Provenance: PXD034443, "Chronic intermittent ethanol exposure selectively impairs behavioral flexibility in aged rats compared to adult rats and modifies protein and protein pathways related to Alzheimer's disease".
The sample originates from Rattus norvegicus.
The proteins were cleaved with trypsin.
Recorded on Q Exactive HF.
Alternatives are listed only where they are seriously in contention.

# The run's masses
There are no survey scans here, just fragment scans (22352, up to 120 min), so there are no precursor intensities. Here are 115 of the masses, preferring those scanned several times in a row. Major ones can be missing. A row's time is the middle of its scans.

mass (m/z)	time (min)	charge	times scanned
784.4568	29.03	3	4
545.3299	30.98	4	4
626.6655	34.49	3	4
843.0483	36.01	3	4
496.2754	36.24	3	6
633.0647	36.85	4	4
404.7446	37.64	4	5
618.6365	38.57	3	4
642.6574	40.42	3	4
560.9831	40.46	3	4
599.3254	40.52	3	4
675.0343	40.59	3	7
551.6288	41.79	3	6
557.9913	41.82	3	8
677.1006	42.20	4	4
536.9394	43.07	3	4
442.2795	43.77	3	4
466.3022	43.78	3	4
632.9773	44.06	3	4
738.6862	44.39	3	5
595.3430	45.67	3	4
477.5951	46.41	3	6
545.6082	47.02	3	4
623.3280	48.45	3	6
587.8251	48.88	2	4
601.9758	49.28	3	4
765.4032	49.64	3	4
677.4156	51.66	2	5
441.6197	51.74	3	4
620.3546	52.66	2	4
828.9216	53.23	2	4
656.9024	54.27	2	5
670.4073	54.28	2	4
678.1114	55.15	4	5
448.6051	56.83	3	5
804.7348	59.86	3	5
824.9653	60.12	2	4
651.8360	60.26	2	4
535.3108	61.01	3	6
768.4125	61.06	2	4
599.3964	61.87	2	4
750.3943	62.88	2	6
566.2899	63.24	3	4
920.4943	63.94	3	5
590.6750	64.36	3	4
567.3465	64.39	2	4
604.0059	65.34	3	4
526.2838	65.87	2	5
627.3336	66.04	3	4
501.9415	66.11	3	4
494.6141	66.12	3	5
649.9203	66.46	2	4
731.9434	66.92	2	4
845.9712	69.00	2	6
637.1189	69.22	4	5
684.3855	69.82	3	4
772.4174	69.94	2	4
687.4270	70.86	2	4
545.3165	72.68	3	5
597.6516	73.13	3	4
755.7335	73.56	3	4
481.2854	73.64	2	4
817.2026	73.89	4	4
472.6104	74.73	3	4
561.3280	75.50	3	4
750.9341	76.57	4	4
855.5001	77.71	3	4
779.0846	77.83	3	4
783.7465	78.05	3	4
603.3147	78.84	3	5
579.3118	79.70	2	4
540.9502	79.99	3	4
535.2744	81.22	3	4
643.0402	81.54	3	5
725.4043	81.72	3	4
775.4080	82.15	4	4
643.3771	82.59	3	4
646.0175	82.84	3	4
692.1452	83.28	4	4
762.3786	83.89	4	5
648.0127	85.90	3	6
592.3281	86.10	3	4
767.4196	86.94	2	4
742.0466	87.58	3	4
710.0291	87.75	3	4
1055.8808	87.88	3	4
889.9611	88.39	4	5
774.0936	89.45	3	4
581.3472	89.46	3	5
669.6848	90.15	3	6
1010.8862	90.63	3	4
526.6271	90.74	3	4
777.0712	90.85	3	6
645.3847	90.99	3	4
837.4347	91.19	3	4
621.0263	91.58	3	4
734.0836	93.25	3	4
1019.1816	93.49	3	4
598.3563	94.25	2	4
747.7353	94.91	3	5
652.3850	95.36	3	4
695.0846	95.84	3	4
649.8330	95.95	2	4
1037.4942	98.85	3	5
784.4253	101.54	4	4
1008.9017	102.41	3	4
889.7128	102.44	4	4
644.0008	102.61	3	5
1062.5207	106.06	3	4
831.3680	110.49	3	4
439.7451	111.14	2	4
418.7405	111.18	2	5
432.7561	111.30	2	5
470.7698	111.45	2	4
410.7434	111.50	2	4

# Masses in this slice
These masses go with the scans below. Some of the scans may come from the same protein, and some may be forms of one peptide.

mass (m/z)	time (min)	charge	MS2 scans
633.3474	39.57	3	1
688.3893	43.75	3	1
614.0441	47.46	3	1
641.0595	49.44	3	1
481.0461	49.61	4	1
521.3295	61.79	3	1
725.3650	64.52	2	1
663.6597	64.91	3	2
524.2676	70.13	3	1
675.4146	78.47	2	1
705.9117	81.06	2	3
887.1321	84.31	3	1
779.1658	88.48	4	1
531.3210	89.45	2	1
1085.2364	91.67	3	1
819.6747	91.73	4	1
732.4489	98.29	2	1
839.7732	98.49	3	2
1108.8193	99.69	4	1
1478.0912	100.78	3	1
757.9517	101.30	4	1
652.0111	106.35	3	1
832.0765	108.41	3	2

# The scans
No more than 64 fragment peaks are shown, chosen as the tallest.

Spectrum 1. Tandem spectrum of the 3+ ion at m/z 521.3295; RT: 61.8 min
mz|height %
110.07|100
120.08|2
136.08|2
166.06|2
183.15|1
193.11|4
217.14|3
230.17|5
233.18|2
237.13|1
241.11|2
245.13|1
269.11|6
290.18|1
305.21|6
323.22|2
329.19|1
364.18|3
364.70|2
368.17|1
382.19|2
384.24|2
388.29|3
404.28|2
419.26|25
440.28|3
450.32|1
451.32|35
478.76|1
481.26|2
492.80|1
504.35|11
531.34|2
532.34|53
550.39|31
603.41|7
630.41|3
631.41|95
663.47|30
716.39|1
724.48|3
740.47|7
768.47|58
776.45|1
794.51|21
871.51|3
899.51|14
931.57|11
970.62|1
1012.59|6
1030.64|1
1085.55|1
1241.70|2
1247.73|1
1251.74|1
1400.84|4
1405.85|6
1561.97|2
Labelled peaks:
  451.32 y1
  550.39 y2
  663.47 y3
  794.51 y4
  931.57 y5
  1030.64 y6
  419.26 b1
  532.34 b2
  631.41 b3
  768.47 b4
  899.51 b5
  1012.59 b6
  504.35 a2
  603.41 a3
  740.47 a4
  871.51 a5
  1561.97 precursor
  217.14 int ML-CO
  237.13 int VH
  241.11 int HM-CO
  245.13 int ML
  269.11 int HM
  368.17 int VHM
  382.19 int HML
  481.26 int IVHM
  110.07 imm H
  305.21 whole tag
Possible peptides:
- [TMTpro]-NIVHMLVK[TMTpro] [very high]
From: Kinesin-associated protein 3 (Kifap3, A0A0G2K0P1)

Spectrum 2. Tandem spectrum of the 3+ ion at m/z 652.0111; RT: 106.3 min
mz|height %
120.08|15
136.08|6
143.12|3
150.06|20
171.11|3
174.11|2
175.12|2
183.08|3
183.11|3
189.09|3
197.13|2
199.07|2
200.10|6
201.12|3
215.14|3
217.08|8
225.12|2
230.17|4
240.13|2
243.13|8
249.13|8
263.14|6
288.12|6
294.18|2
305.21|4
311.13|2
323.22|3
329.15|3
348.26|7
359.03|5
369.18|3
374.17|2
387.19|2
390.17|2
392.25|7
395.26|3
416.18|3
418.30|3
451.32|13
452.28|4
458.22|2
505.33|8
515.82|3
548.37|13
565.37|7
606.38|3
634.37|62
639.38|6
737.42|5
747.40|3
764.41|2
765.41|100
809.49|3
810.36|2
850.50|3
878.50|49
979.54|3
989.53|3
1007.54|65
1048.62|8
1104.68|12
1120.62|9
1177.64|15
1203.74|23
Labelled peaks:
  150.06 y1
  249.13 y2
  392.25 b1
  505.33 b2
  634.37 b3
  765.41 b4
  878.50 b5
  1007.54 b6
  1120.62 b7
  1177.64 b8
  747.40 b4-H2O
  989.53 b6-H2O
  606.38 a3
  737.42 a4
  850.50 a5
  979.54 a6
  143.12 int LG-CO
  171.11 int LG
  183.11 int LS-H2O
  189.09 int SE-CO
  199.07 int SE-H2O
  200.10 int AQ
  201.12 int LS
  215.14 int LE-CO
  217.08 int SE
  225.12 int LE-H2O
  243.13 int LE
  288.12 int SEA
  311.13 int EAQ-H2O
  329.15 int EAQ
  374.17 int LEM
  387.19 int GLSE
  416.18 int SEAQ
  305.21 whole tag
Possible peptides:
- [TMTpro]-SLEMLELGLSEAQVM [very high]
From: Kinesin light chain 1 (Klc1, P37285)

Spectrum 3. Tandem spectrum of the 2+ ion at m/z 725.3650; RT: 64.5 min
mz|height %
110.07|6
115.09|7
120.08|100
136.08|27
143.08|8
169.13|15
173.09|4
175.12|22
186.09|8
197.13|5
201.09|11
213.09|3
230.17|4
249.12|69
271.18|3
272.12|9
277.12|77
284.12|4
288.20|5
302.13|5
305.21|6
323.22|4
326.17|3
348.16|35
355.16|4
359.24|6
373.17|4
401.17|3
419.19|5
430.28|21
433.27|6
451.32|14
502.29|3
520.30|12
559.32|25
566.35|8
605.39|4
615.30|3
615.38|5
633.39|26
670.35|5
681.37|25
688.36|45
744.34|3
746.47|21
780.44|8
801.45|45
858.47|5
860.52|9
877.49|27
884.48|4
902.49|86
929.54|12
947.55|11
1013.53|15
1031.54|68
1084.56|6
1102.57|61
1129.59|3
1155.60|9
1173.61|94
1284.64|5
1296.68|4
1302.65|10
Labelled peaks:
  175.12 y1
  288.20 y2
  359.24 y3
  430.28 y4
  559.32 y5
  688.36 y6
  801.45 y7
  902.49 y8
  1031.54 y9
  1102.57 y10
  1173.61 y11
  1302.65 y12
  277.12 b2
  348.16 b3
  419.19 b4
  271.18 y2-NH3
  670.35 y6-H2O
  884.48 y8-H2O
  1013.53 y9-H2O
  1084.56 y10-H2O
  1155.60 y11-H2O
  1284.64 y12-H2O
  249.12 a2
  115.09 int AA-CO
  143.08 int AA
  173.09 int EA-CO
  201.09 int EA
  272.12 int EAA
  284.12 int AET-H2O
  302.13 int AET
  373.17 int AAET
  401.17 int EAAE
  120.08 imm F
Possible peptides:
- FEAAETLEEAALR [very high]
From: Kinesin light chain 1 (Klc1, P37285)

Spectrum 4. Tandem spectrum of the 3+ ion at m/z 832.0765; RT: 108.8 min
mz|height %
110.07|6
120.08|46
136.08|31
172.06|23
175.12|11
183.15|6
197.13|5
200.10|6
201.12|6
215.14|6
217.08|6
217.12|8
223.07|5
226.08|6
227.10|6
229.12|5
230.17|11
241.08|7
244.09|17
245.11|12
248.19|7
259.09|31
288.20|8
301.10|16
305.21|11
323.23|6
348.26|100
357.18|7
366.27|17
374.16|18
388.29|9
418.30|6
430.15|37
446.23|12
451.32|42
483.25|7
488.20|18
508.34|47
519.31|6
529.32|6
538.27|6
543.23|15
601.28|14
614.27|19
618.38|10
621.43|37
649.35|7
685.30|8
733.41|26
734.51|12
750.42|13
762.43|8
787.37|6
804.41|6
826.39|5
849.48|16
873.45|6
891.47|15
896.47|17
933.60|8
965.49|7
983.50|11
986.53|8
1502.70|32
Labelled peaks:
  519.31 b2
  618.38 b3
  733.41 b4
  896.47 b5
  983.50 b6
  1502.70 b10
  965.49 b6-H2O
  826.39 precursor-NH3+++
  120.08 imm F
  136.08 imm Y
  305.21 whole tag
Possible peptides:
- [TMTpro]-DVVDYSEENFAIVFAAMGVN [moderate]
From: V-type proton ATPase subunit B, brain isoform (Atp6v1b2, P62815), if the peptide is right

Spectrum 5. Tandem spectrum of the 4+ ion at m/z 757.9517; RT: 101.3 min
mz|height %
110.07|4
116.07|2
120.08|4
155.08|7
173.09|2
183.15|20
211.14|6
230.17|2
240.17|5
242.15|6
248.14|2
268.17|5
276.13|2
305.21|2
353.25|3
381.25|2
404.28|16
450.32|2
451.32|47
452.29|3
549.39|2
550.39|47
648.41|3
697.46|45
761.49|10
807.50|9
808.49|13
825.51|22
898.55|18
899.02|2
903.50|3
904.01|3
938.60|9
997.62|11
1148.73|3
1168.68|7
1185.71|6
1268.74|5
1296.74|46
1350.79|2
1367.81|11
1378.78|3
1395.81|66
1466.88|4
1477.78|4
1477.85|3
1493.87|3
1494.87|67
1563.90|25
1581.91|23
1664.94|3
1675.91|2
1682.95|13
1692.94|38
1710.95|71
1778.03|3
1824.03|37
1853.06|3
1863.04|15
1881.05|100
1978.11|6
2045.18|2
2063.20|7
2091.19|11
Labelled peaks:
  451.32 y1
  550.39 y2
  697.46 y3
  825.51 y4
  938.60 y5
  1148.73 y7
  404.28 b1
  648.41 b3
  761.49 b4
  898.55 b5
  997.62 b6
  1168.68 b8
  1296.74 b9
  1395.81 b10
  1494.87 b11
  1581.91 b12
  1710.95 b13
  1824.03 b14
  1881.05 b15
  1978.11 b16
  2091.19 b17
  807.50 y4-H2O
  808.49 y4-NH3
  1378.78 b10-NH3
  1477.85 b11-NH3
  1563.90 b12-H2O
  1692.94 b13-H2O
  904.01 b14-NH3++
  1863.04 b15-H2O
  1268.74 a9
  1367.81 a10
  1466.88 a11
  1682.95 a13
  1853.06 a15
  2063.20 a17
  155.08 int GP
  183.15 int PI-CO
  211.14 int PI
  242.15 int IQ
  248.14 int QF-CO
  268.17 int LGP
  276.13 int QF
  381.25 int LGPI
  452.29 int PIIQ
  110.07 imm H
  120.08 imm F
  305.21 whole tag
Possible peptides:
- [TMTpro]-VPFIHVGNQVVSELGPIIQFVK[TMTpro] [very high]
From: Metaxin 2 (Mtx2, A0A8I5ZX94)

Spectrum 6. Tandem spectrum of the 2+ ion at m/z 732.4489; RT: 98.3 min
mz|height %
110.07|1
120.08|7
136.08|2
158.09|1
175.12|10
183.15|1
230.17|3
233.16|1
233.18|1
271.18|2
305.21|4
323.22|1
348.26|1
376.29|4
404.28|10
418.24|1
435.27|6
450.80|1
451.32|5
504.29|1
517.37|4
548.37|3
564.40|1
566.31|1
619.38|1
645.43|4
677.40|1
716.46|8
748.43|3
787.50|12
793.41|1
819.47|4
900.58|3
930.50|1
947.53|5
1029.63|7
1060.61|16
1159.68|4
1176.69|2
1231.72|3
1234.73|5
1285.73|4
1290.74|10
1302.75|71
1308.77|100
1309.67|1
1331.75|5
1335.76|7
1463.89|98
Labelled peaks:
  175.12 y1
  435.27 y3
  677.40 y5
  748.43 y6
  819.47 y7
  947.53 y8
  1060.61 y9
  404.28 b1
  517.37 b2
  645.43 b3
  716.46 b4
  787.50 b5
  900.58 b6
  1029.63 b7
  1176.69 b8
  158.09 y1-NH3
  271.18 y2-NH3
  418.24 y3-NH3
  930.50 y8-NH3
  376.29 a1
  1463.89 precursor
  120.08 imm F
  305.21 whole tag
Possible peptides:
- [TMTpro]-VLQAALEFIR [very high]
From: Lysosomal-trafficking regulator (Lyst, A0A8I6B436)

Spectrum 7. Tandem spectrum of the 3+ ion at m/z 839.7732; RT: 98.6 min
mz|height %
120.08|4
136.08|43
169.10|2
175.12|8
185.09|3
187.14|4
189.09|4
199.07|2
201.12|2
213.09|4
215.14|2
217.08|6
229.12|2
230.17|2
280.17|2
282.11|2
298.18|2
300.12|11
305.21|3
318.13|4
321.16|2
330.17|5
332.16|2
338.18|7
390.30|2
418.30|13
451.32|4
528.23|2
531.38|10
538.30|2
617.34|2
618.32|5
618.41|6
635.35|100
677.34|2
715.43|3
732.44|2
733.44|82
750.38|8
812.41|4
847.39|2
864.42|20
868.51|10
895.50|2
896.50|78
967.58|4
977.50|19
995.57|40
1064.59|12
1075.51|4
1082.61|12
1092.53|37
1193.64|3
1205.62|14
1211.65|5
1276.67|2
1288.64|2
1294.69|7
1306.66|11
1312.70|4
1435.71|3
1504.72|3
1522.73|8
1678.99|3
Labelled peaks:
  175.12 y1
  338.18 y2
  538.30 y4
  635.35 y5
  750.38 y6
  864.42 y7
  977.50 y8
  1092.53 y9
  1205.62 y10
  1306.66 y11
  1435.71 y12
  1522.73 y13
  418.30 b1
  531.38 b2
  618.41 b3
  733.44 b4
  896.50 b5
  995.57 b6
  1082.61 b7
  1211.65 b8
  1312.70 b9
  321.16 y2-NH3
  617.34 y5-H2O
  618.32 y5-NH3
  847.39 y7-NH3
  1075.51 y9-NH3
  1288.64 y11-H2O
  1504.72 y13-H2O
  715.43 b4-H2O
  1064.59 b7-H2O
  1193.64 b8-H2O
  1294.69 b9-H2O
  390.30 a1
  868.51 a5
  967.58 a6
  185.09 int PS
  187.14 int TL-CO
  189.09 int SE-CO
  199.07 int SE-H2O
  201.12 int LS
  213.09 int DP
  215.14 int TL
  217.08 int SE
  229.12 int LD
  280.17 int PSI-H2O
  282.11 int DPS-H2O
  298.18 int PSI
  300.12 int DPS
  318.13 int SET
  330.17 int TLD
  136.08 imm Y
  305.21 whole tag
Possible peptides:
- [TMTpro]-ILSDYVSETLDLNDPSIYR [very high]
From: Lysosomal-trafficking regulator (Lyst, A0A8I6B436)

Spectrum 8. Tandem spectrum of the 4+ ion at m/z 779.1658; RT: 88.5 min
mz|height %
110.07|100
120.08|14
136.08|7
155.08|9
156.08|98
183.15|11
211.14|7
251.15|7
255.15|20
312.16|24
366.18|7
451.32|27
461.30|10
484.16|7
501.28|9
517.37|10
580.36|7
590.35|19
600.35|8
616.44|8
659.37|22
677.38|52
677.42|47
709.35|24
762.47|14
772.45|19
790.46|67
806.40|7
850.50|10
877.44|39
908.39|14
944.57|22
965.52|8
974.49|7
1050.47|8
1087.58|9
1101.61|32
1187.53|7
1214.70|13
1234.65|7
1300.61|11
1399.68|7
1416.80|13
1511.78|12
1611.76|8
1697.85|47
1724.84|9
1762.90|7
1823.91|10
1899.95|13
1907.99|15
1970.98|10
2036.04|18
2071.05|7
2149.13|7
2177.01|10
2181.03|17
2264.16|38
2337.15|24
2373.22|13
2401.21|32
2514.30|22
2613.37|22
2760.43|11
Labelled peaks:
  156.08 y1
  255.15 y2
  501.28 y4
  600.35 y5
  850.50 y7
  965.52 y8
  1416.80 y12
  1762.90 y15
  1899.95 y16
  461.30 b2
  590.35 b3
  677.38 b4
  790.46 b5
  1101.61 b8
  1214.70 b9
  1511.78 b11
  1697.85 b13
  1907.99 b15
  2036.04 b16
  2149.13 b17
  2264.16 b18
  2401.21 b19
  2514.30 b20
  2613.37 b21
  2760.43 b22
  659.37 b4-H2O
  772.45 b5-H2O
  762.47 a5
  2373.22 a19
  183.15 int IP-CO
  211.14 int IP
  251.15 int IH
  312.16 int PVD
  366.18 int DIH
  484.16 int HC[Carbamidomethyl]GE
  110.07 imm H
  120.08 imm F
Possible peptides:
- [TMTpro]-GVESIPVDIHC[Carbamidomethyl]GEPLQIDHLVFVVH [very high]
From: DDHD domain containing 2 (Ddhd2, D3ZJ91)

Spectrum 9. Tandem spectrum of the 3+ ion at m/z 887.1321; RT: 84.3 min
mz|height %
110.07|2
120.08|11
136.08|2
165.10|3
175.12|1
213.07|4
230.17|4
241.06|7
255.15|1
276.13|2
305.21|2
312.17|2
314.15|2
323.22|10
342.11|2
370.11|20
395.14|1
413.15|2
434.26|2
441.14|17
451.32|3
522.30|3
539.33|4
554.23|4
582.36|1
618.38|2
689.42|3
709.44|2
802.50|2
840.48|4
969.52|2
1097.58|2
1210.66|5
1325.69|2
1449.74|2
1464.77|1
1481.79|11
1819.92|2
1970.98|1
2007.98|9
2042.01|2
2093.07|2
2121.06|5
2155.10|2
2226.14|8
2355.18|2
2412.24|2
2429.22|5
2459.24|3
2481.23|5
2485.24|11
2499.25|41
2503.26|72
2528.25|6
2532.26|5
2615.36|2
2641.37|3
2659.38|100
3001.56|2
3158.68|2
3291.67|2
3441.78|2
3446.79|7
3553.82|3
Labelled peaks:
  175.12 y1
  165.10 y3++
  539.33 y5
  709.44 y7
  840.48 y8
  969.52 y9
  1097.58 y10
  1210.66 y11
  1325.69 y12
  1481.79 y13
  1970.98 y17
  2042.01 y18
  2155.10 y19
  2226.14 y20
  434.26 b1
  618.38 b3
  689.42 b4
  802.50 b5
  1449.74 b10
  1819.92 b13
  2007.98 b15
  2121.06 b16
  255.15 y2-NH3
  312.17 y3-NH3
  522.30 y5-NH3
  1464.77 y13-NH3
  2093.07 a16
  2659.38 precursor
  305.21 whole tag
Possible peptides:
- [TMTpro]-EALALC[Carbamidomethyl]TDRDLQEMGIPLGPR [very high]
From: DDHD domain containing 2 (Ddhd2, D3ZJ91)

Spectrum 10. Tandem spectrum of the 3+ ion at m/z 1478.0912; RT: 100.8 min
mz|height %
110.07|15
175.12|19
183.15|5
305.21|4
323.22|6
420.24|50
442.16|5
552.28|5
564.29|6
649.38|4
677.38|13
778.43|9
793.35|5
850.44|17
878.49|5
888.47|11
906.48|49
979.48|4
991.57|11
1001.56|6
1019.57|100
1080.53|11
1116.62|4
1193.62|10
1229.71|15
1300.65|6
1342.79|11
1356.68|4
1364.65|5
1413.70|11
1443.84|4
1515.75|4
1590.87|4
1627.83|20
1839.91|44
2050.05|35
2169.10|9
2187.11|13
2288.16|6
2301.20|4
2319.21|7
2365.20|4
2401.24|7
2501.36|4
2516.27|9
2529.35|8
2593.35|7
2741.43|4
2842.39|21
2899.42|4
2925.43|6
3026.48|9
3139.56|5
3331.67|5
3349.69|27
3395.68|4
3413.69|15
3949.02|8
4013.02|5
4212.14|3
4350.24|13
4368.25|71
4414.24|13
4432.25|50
Labelled peaks:
  175.12 y1
  552.28 y4
  850.44 y7
  979.48 y8
  1080.53 y9
  1193.62 y10
  1356.68 y11
  1413.70 y12
  1627.83 y14
  1839.91 y16
  2050.05 y18
  2187.11 y19
  2288.16 y20
  2401.24 y21
  2516.27 y22
  2842.39 y25
  3413.69 y30
  4013.02 y36
  420.24 b1
  564.29 b3
  677.38 b4
  778.43 b5
  906.48 b6
  1019.57 b7
  1116.62 b8
  1229.71 b9
  1342.79 b10
  1443.84 b11
  1590.87 b12
  2593.35 b21
  2169.10 y19-H2O
  1364.65 y24-NH3++
  2925.43 y26-CH4SO
  3026.48 y27-CH4SO
  3139.56 y28-CH4SO
  3349.69 y30-CH4SO
  3395.68 y30-H2O
  3949.02 y36-CH4SO
  888.47 b6-H2O
  1001.56 b7-H2O
  2319.21 b19-CH4SO
  2365.20 b19-H2O
  2529.35 b21-CH4SO
  2741.43 b23-CH4SO
  649.38 a4
  878.49 a6
  991.57 a7
  4432.25 precursor
  442.16 int PNDD
  110.07 imm H
  305.21 whole tag
Possible peptides:
- [TMTpro]-N[Deamidated]GSITQIPILTM[Oxidation]PNDDITHPIPDLTGYITEGQIYVDR [very high]
From: V-type proton ATPase subunit B, brain isoform (Atp6v1b2, P62815)

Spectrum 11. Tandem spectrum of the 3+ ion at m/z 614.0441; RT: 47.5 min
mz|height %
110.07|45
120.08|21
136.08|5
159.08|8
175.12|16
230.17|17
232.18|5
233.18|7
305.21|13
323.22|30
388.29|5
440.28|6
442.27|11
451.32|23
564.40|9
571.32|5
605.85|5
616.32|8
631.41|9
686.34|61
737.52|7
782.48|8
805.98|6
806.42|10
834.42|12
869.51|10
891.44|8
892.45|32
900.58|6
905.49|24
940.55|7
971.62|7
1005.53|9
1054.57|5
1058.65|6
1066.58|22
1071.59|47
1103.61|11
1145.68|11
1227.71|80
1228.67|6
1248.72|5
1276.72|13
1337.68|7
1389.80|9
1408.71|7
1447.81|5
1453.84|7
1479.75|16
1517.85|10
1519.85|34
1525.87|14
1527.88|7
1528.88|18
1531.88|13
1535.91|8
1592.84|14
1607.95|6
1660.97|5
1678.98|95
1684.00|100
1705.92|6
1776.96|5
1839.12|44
Labelled peaks:
  451.32 y1
  564.40 y2
  782.48 y4
  869.51 y5
  940.55 y6
  1103.61 y7
  737.52 b1
  900.58 b2
  971.62 b3
  1058.65 b4
  1145.68 b5
  1276.72 b6
  1389.80 b7
  1248.72 a6
  136.08 imm Y
  305.21 whole tag
Possible peptides:
- [TMTpro]-K[TMTpro]YASSMLK[TMTpro] [high]
From: Segment polarity protein dishevelled homolog DVL-1 (Dvl1, Q9WVB9)

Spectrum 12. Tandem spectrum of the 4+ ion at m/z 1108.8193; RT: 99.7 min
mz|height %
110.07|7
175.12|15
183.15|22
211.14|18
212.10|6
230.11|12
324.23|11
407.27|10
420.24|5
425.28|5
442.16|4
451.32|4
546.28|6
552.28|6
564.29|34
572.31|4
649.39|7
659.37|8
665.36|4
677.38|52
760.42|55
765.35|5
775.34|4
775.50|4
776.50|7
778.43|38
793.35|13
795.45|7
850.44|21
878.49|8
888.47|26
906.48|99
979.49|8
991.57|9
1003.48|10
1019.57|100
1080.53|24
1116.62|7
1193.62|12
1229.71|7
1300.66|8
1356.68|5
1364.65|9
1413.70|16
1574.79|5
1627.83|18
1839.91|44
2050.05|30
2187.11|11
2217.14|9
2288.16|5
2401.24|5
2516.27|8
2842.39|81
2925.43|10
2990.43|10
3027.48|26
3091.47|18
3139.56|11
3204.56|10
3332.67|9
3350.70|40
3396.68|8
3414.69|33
Same neutral mass as scan 10, at another charge. Recurring here: scan 10's y14, y16, y18, y19, y20, y21, y22 and y25.
Labelled peaks:
  175.12 y1
  552.28 y4
  665.36 y5
  850.44 y7
  979.49 y8
  1080.53 y9
  1193.62 y10
  1356.68 y11
  1413.70 y12
  1627.83 y14
  1839.91 y16
  2050.05 y18
  2187.11 y19
  2288.16 y20
  2401.24 y21
  2516.27 y22
  2842.39 y25
  420.24 b1
  564.29 b3
  677.38 b4
  778.43 b5
  906.48 b6
  1019.57 b7
  1116.62 b8
  1229.71 b9
  1364.65 y24-NH3++
  2925.43 y26-CH4SO
  3139.56 y28-CH4SO
  3396.68 y30-NH3
  546.28 b3-H2O
  659.37 b4-H2O
  760.42 b5-H2O
  888.47 b6-H2O
  649.39 a4
  878.49 a6
  991.57 a7
  183.15 int IP-CO
  211.14 int IP
  212.10 int PN
  230.11 int TQ
  324.23 int IPI
  425.28 int PILT
  442.16 int PNDD
  572.31 int PILTM[Oxidation]
  110.07 imm H
Possible peptides:
- [TMTpro]-N[Deamidated]GSITQIPILTM[Oxidation]PNDDITHPIPDLTGYITEGQIYVDR [very high]
From: V-type proton ATPase subunit B, brain isoform (Atp6v1b2, P62815)

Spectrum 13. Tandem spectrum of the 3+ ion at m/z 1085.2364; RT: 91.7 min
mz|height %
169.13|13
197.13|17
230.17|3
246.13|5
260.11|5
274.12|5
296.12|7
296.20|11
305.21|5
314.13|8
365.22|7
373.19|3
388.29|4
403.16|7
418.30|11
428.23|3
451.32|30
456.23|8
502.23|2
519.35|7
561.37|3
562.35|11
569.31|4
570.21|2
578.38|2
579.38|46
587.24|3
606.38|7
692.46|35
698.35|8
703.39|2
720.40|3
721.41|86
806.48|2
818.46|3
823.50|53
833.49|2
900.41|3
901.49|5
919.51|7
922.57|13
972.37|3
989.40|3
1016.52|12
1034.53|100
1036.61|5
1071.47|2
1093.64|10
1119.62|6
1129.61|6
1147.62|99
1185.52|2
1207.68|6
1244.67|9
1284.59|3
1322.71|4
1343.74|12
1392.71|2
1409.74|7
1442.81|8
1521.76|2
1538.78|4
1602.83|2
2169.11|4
Labelled peaks:
  451.32 y1
  579.38 y2
  692.46 y3
  823.50 y4
  922.57 y5
  1036.61 y6
  1093.64 y7
  1207.68 y8
  1322.71 y9
  1409.74 y10
  1538.78 y11
  418.30 b1
  519.35 b2
  606.38 b3
  721.41 b4
  818.46 b5
  919.51 b6
  1034.53 b7
  1147.62 b8
  1244.67 b9
  1343.74 b10
  1442.81 b11
  1602.83 b12
  561.37 y2-H2O
  562.35 y2-NH3
  806.48 y4-NH3
  1392.71 y10-NH3
  1521.76 y11-NH3
  703.39 b4-H2O
  901.49 b6-H2O
  1016.52 b7-H2O
  1129.61 b8-H2O
  578.38 a3
  1119.62 a8
  169.13 int PV-CO
  197.13 int PV
  246.13 int C[Carbamidomethyl]L-CO
  260.11 int VC[Carbamidomethyl]
  274.12 int C[Carbamidomethyl]L
  296.12 int DPT-H2O
  296.20 int PVV
  314.13 int DPT
  373.19 int VC[Carbamidomethyl]L
  403.16 int C[Carbamidomethyl]LE
  456.23 int PVVC[Carbamidomethyl]
  502.23 int VC[Carbamidomethyl]LE
  569.31 int PVVC[Carbamidomethyl]L
  698.35 int PVVC[Carbamidomethyl]LE
  305.21 whole tag
Possible peptides:
- [TMTpro]-LTSDPTDIPVVC[Carbamidomethyl]LESDNGNVMIQK[TMTpro] [very high]
From: Ragulator complex protein LAMTOR5 (Lamtor5, D3ZF11)

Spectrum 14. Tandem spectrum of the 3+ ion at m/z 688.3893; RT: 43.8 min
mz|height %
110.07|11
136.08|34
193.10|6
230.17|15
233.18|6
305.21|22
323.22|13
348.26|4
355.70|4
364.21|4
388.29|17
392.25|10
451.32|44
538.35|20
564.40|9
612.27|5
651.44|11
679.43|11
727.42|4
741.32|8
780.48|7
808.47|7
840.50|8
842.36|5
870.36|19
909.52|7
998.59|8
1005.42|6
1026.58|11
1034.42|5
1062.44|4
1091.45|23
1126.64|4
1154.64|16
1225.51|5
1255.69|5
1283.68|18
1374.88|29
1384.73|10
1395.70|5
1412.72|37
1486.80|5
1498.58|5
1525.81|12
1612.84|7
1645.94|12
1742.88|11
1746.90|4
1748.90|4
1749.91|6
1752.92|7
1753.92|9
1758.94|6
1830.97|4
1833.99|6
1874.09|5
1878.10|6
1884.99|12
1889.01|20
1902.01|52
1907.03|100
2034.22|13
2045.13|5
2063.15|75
Labelled peaks:
  451.32 y1
  538.35 y2
  651.44 y3
  780.48 y4
  909.52 y5
  727.42 b3
  364.21 b3++
  840.50 b4
  1026.58 b5
  1154.64 b6
  1283.68 b7
  1412.72 b8
  1525.81 b9
  1612.84 b10
  355.70 b3-NH3++
  1395.70 b8-NH3
  998.59 a5
  1126.64 a6
  1255.69 a7
  1384.73 a8
  2063.15 precursor
  110.07 imm H
  305.21 whole tag
Possible peptides:
- [TMTpro]-RHELWQEELSK[TMTpro] [very high]
From: Kinesin-associated protein 3 (Kifap3, A0A0G2K0P1)

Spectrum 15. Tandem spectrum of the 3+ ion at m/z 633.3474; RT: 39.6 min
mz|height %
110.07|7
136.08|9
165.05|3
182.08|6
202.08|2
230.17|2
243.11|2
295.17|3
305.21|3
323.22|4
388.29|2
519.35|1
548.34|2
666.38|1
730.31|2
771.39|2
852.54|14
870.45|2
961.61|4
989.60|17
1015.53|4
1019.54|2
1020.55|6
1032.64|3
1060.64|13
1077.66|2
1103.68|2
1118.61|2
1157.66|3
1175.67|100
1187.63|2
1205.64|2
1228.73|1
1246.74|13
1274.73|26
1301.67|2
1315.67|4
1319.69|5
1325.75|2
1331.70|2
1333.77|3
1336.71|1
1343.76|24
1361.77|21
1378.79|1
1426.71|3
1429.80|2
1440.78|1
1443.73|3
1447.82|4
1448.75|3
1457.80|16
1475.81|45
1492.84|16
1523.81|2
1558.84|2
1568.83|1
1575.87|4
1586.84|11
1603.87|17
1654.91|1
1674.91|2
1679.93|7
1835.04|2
Labelled peaks:
  182.08 y1
  295.17 y2
  852.54 b2
  989.60 b3
  1060.64 b4
  1175.67 b5
  1274.73 b6
  1361.77 b7
  1475.81 b8
  1603.87 b9
  1157.66 b5-H2O
  1343.76 b7-H2O
  1457.80 b8-H2O
  1586.84 b9-NH3
  961.61 a3
  1032.64 a4
  1246.74 a6
  1333.77 a7
  1447.82 a8
  1575.87 a9
  202.08 int SN
  243.11 int NQ
  110.07 imm H
  136.08 imm Y
  305.21 whole tag
Possible peptides:
- [TMTpro]-K[TMTpro]DHADVSNQLY [very high]
From: V-type proton ATPase subunit B, brain isoform (Atp6v1b2, P62815)

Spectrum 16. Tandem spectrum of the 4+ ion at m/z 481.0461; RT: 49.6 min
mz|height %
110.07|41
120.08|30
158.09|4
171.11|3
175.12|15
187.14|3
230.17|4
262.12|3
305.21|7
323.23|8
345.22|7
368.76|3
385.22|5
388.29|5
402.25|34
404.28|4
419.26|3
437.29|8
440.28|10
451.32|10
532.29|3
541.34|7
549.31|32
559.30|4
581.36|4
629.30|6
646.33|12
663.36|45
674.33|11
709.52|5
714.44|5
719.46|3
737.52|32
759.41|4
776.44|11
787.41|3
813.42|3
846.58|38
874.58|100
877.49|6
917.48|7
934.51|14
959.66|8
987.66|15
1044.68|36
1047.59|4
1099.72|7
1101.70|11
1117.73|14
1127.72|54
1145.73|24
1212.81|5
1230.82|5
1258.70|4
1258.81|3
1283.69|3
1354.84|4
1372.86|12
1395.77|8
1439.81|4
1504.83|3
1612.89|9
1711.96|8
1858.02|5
Labelled peaks:
  175.12 y1
  345.22 y3
  402.25 y4
  549.31 y5
  663.36 y6
  776.44 y7
  877.49 y8
  934.51 y9
  1047.59 y10
  737.52 b1
  874.58 b2
  987.66 b3
  1044.68 b4
  1145.73 b5
  1258.81 b6
  1372.86 b7
  158.09 y1-NH3
  385.22 y4-NH3
  532.29 y5-NH3
  646.33 y6-NH3
  759.41 y7-NH3
  917.48 y9-NH3
  1127.72 b5-H2O
  1354.84 b7-H2O
  709.52 a1
  846.58 a2
  959.66 a3
  1117.73 a5
  1230.82 a6
  171.11 int LG
  262.12 int NF
  110.07 imm H
  120.08 imm F
  305.21 whole tag
Possible peptides:
- [TMTpro]-K[TMTpro]HLGTLNFGGIR [very high]
From: V-type proton ATPase 116 kDa subunit a 1 (Atp6v0a1, P25286)

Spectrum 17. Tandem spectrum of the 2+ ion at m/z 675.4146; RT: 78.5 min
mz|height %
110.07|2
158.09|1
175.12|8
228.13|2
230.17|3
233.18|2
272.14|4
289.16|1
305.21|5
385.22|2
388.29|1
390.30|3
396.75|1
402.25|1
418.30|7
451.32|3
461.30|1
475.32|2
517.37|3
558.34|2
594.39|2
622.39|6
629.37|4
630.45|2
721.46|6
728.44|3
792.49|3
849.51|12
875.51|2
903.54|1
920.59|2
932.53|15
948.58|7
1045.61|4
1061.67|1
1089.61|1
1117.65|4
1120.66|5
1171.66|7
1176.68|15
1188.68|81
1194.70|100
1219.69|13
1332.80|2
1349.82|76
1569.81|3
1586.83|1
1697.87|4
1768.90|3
Labelled peaks:
  175.12 y1
  289.16 y2
  402.25 y3
  558.34 y5
  629.37 y6
  728.44 y7
  875.51 y8
  932.53 y9
  418.30 b1
  475.32 b2
  622.39 b3
  721.46 b4
  792.49 b5
  849.51 b6
  948.58 b7
  1061.67 b8
  158.09 y1-NH3
  272.14 y2-NH3
  385.22 y3-NH3
  390.30 a1
  594.39 a3
  920.59 a7
  1349.82 precursor
  228.13 int VAG
  305.21 whole tag
Possible peptides:
- [TMTpro]-LGFVAGVINR [very high]
From: V-type proton ATPase 116 kDa subunit a 1 (Atp6v0a1, P25286)

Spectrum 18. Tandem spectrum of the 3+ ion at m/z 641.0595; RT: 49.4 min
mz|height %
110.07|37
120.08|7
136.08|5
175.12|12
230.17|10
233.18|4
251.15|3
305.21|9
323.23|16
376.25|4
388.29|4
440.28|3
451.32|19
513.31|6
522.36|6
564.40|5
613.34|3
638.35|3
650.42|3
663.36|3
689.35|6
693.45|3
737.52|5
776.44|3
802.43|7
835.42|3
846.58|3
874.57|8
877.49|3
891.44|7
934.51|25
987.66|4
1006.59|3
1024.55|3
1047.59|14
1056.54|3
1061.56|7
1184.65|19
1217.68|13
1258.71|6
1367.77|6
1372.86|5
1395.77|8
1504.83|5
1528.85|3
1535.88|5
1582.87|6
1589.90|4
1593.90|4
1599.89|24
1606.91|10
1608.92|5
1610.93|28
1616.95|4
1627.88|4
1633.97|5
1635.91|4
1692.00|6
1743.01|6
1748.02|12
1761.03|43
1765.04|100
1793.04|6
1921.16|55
The same neutral mass as scan 16, at another charge and at about the same time. Recurring here: that scan's b3, b7, y1, y6, y7, y8, y9 and y10.
Labelled peaks:
  175.12 y1
  663.36 y6
  776.44 y7
  877.49 y8
  934.51 y9
  1047.59 y10
  1184.65 y11
  737.52 b1
  874.57 b2
  987.66 b3
  1372.86 b7
  1633.97 b10
  1616.95 b10-NH3
  846.58 a2
  1921.16 precursor
  110.07 imm H
  120.08 imm F
  305.21 whole tag
Possible peptides:
- [TMTpro]-K[TMTpro]HLGTLNFGGIR [very high]
From: V-type proton ATPase 116 kDa subunit a 1 (Atp6v0a1, P25286)

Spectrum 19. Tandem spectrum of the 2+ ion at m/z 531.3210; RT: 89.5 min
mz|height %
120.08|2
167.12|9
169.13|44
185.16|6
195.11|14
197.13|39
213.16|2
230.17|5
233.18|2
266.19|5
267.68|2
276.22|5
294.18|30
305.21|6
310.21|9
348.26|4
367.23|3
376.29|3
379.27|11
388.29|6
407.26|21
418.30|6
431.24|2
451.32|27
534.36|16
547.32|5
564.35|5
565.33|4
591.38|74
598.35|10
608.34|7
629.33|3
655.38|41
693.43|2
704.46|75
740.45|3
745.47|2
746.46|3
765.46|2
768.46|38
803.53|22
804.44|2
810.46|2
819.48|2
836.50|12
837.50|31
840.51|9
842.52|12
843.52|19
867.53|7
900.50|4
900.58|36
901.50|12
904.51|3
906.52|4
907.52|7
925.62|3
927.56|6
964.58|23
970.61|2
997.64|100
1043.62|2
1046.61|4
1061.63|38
Labelled peaks: none
Possible peptides: none found

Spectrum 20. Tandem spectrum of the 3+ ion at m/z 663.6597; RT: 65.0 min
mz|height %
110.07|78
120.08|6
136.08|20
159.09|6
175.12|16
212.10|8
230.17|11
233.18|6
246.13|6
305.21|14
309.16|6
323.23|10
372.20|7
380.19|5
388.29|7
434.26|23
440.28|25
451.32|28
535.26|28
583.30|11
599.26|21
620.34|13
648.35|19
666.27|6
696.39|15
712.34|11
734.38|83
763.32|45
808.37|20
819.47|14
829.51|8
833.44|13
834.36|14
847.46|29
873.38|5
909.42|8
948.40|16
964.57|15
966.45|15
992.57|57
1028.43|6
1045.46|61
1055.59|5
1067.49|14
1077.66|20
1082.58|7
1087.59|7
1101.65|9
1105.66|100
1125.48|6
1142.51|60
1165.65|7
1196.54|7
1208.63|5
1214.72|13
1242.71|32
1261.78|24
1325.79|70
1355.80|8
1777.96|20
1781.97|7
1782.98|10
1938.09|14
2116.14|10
Labelled peaks:
  175.12 y1
  666.27 y5
  763.32 y6
  834.36 y7
  948.40 y8
  1045.46 y9
  1142.51 y10
  434.26 b1
  620.34 b2
  734.38 b3
  847.46 b4
  1028.43 y9-NH3
  1125.48 y10-NH3
  1208.63 b8-H2O
  819.47 a4
  309.16 int PPN
  380.19 int PPNA
  159.09 imm W
  305.21 whole tag
Possible peptides:
- [TMTpro]-EWNLPPNAPAC[Carbamidomethyl]MER [very high]
From: Methylosome protein WDR77 (Wdr77, Q4QR85)

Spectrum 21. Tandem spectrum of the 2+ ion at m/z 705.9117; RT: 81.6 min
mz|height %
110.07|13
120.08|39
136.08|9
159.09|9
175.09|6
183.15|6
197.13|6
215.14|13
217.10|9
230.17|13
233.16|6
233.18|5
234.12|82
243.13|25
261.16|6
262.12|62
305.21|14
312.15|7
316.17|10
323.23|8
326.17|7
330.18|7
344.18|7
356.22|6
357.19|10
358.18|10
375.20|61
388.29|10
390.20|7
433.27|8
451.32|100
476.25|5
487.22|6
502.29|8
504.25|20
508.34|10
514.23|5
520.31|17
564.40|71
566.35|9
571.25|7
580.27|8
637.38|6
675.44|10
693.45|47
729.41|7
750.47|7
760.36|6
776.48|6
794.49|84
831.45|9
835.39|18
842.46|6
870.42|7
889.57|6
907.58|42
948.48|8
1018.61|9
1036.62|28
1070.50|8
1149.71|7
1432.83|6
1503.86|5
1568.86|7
Labelled peaks:
  451.32 y1
  564.40 y2
  693.45 y3
  794.49 y4
  907.58 y5
  1036.62 y6
  1149.71 y7
  262.12 b2
  375.20 b3
  504.25 b4
  675.44 y3-H2O
  776.48 y4-H2O
  889.57 y5-H2O
  1018.61 y6-H2O
  566.35 y7-H2O++
  357.19 b3-H2O
  358.18 b3-NH3
  487.22 b4-NH3
  234.12 a2
  476.25 a4
  197.13 int LT-H2O
  215.14 int LT
  233.16 int FL-CO
  243.13 int LE
  261.16 int FL
  326.17 int ELT-H2O
  344.18 int ELT
  356.22 int LEL
  390.20 int FLE
  120.08 imm F
  305.21 whole tag
Possible peptides:
- NFLELTELK[TMTpro] [very high]
From: V-type proton ATPase 116 kDa subunit a 1 (Atp6v0a1, P25286)

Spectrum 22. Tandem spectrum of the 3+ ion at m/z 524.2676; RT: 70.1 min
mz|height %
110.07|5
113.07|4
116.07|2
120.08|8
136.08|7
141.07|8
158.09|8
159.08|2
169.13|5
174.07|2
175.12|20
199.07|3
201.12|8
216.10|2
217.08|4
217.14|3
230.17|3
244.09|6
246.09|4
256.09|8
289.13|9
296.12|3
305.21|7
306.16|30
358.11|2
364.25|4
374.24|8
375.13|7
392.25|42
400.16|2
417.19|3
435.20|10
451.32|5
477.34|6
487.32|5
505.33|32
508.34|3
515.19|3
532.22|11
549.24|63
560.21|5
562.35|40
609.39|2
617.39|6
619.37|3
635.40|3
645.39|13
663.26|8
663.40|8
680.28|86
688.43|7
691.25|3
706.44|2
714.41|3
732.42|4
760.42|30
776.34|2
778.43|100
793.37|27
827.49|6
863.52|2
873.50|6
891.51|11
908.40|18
Labelled peaks:
  175.12 y1
  306.16 y2
  435.20 y3
  549.24 y4
  680.28 y5
  793.37 y6
  908.40 y7
  392.25 b1
  505.33 b2
  562.35 b3
  663.40 b4
  778.43 b5
  891.51 b6
  158.09 y1-NH3
  289.13 y2-NH3
  417.19 y3-H2O
  532.22 y4-NH3
  663.26 y5-NH3
  776.34 y6-NH3
  487.32 b2-H2O
  645.39 b4-H2O
  760.42 b5-H2O
  873.50 b6-H2O
  364.25 a1
  477.34 a2
  635.40 a4
  863.52 a6
  141.07 int GT-H2O
  159.08 int GT
  199.07 int TD-H2O
  216.10 int NE-CO
  217.08 int TD
  244.09 int NE
  246.09 int MN
  375.13 int MNE
  305.21 whole tag
Possible peptides:
- [TMTpro]-SLGTDLMNEMR [very high]
From: Integrin beta-1 (Itgb1, P49134)

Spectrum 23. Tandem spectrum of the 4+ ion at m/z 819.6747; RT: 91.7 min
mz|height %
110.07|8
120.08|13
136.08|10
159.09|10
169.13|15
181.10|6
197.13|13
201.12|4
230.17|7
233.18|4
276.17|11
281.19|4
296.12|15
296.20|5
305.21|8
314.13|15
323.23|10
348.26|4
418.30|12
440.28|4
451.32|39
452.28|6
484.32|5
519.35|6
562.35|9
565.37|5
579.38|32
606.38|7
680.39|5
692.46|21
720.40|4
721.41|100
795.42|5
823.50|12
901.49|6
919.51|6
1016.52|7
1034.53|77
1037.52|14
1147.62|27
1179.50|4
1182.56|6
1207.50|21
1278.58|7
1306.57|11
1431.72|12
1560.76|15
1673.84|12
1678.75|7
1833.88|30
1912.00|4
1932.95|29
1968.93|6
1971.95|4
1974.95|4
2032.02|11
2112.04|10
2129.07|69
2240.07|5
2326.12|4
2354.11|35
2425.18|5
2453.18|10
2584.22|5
Against scan 13, this peptide measures about 21.98 Da heavier. The peaks in common include that scan's b4, b6, b7, b8, y1, y2, y3 and y4. Shifted by that mass: that scan's y10 to 1431.72, y11 to 1560.76.
Labelled peaks:
  451.32 y1
  579.38 y2
  692.46 y3
  823.50 y4
  1431.72 y10
  1560.76 y11
  1673.84 y12
  1833.88 y13
  1932.95 y14
  2032.02 y15
  2129.07 y16
  418.30 b1
  519.35 b2
  606.38 b3
  721.41 b4
  919.51 b6
  1034.53 b7
  1147.62 b8
  2240.07 b18
  2354.11 b19
  2453.18 b20
  2584.22 b21
  562.35 y2-NH3
  2112.04 y16-NH3
  901.49 b6-H2O
  2326.12 a19
  2425.18 a20
  169.13 int PV-CO
  197.13 int PV
  296.12 int DPT-H2O
  296.20 int PVV
  314.13 int DPT
  305.21 whole tag
Possible peptides:
- [TMTpro]-LTSDPTDIPVVC[Carbamidomethyl]LESDNGNVMIQK[TMTpro] with a sodium ion in place of a proton (+21.982 Da); the site is not settled [high]
From: Ragulator complex protein LAMTOR5 (Lamtor5, D3ZF11)

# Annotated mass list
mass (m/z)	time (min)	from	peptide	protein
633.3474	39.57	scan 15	[TMTpro]-K[TMTpro]DHADVSNQLY	Atp6v1b2
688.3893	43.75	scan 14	[TMTpro]-RHELWQEELSK[TMTpro]	Kifap3
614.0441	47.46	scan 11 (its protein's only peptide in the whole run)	[TMTpro]-K[TMTpro]YASSMLK[TMTpro]	Dvl1 (rests on one peptide)
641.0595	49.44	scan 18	[TMTpro]-K[TMTpro]HLGTLNFGGIR	Atp6v0a1
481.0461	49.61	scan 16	[TMTpro]-K[TMTpro]HLGTLNFGGIR	Atp6v0a1
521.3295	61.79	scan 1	[TMTpro]-NIVHMLVK[TMTpro]	Kifap3
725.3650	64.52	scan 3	FEAAETLEEAALR	Klc1
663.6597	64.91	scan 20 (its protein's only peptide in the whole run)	[TMTpro]-EWNLPPNAPAC[Carbamidomethyl]MER	Wdr77 (rests on one peptide)
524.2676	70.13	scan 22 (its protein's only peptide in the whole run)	[TMTpro]-SLGTDLMNEMR	Itgb1 (rests on one peptide)
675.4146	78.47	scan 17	[TMTpro]-LGFVAGVINR	Atp6v0a1
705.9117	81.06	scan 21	NFLELTELK[TMTpro]	Atp6v0a1
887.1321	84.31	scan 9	[TMTpro]-EALALC[Carbamidomethyl]TDRDLQEMGIPLGPR	Ddhd2
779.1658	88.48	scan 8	[TMTpro]-GVESIPVDIHC[Carbamidomethyl]GEPLQIDHLVFVVH	Ddhd2
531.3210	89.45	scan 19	unlabelled	-
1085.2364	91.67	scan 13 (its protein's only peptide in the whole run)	[TMTpro]-LTSDPTDIPVVC[Carbamidomethyl]LESDNGNVMIQK[TMTpro]	Lamtor5 (rests on one peptide)
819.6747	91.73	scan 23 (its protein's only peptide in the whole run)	[TMTpro]-LTSDPTDIPVVC[Carbamidomethyl]LESDNGNVMIQK[TMTpro], carrying a sodium ion in place of a proton (+21.982 Da) at an undetermined site	Lamtor5 (rests on one peptide)
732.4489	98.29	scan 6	[TMTpro]-VLQAALEFIR	Lyst
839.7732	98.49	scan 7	[TMTpro]-ILSDYVSETLDLNDPSIYR	Lyst
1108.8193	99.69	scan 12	[TMTpro]-N[Deamidated]GSITQIPILTM[Oxidation]PNDDITHPIPDLTGYITEGQIYVDR	Atp6v1b2
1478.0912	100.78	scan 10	[TMTpro]-N[Deamidated]GSITQIPILTM[Oxidation]PNDDITHPIPDLTGYITEGQIYVDR	Atp6v1b2
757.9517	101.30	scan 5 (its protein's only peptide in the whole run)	[TMTpro]-VPFIHVGNQVVSELGPIIQFVK[TMTpro]	Mtx2 (rests on one peptide)
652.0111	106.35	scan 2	[TMTpro]-SLEMLELGLSEAQVM	Klc1
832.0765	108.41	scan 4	[TMTpro]-DVVDYSEENFAIVFAAMGVN (uncertain)	Atp6v1b2, if the peptide is right

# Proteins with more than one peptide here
- Scans 1 and 14: 2 peptides of Kinesin-associated protein 3 (Kifap3, A0A0G2K0P1). These scans cover residues 249-259 and 348-355 of its 838 residues.
- Scans 2 and 3: 2 peptides of Kinesin light chain 1 (Klc1, P37285). These scans cover residues 75-89 and 480-492 of its 560 residues.
- Scans 6 and 7: 2 peptides of Lysosomal-trafficking regulator (Lyst, A0A8I6B436). These scans cover residues 2539-2548 and 3208-3226 of its 3840 residues.
- Scans 8 and 9: 2 peptides of DDHD domain containing 2 (Ddhd2, D3ZJ91). These scans cover residues 197-221 and 414-434 of its 699 residues.
- Scans 10, 12 and 15: 2 peptides of V-type proton ATPase subunit B, brain isoform (Atp6v1b2, P62815). These scans cover residues 345-381 and 413-423 of its 511 residues. Scan 4 may belong here too.
- Scans 16, 17, 18 and 21: 3 peptides of V-type proton ATPase 116 kDa subunit a 1 (Atp6v0a1, P25286). These scans cover residues 121-129, 168-177 and 667-678 of its 838 residues.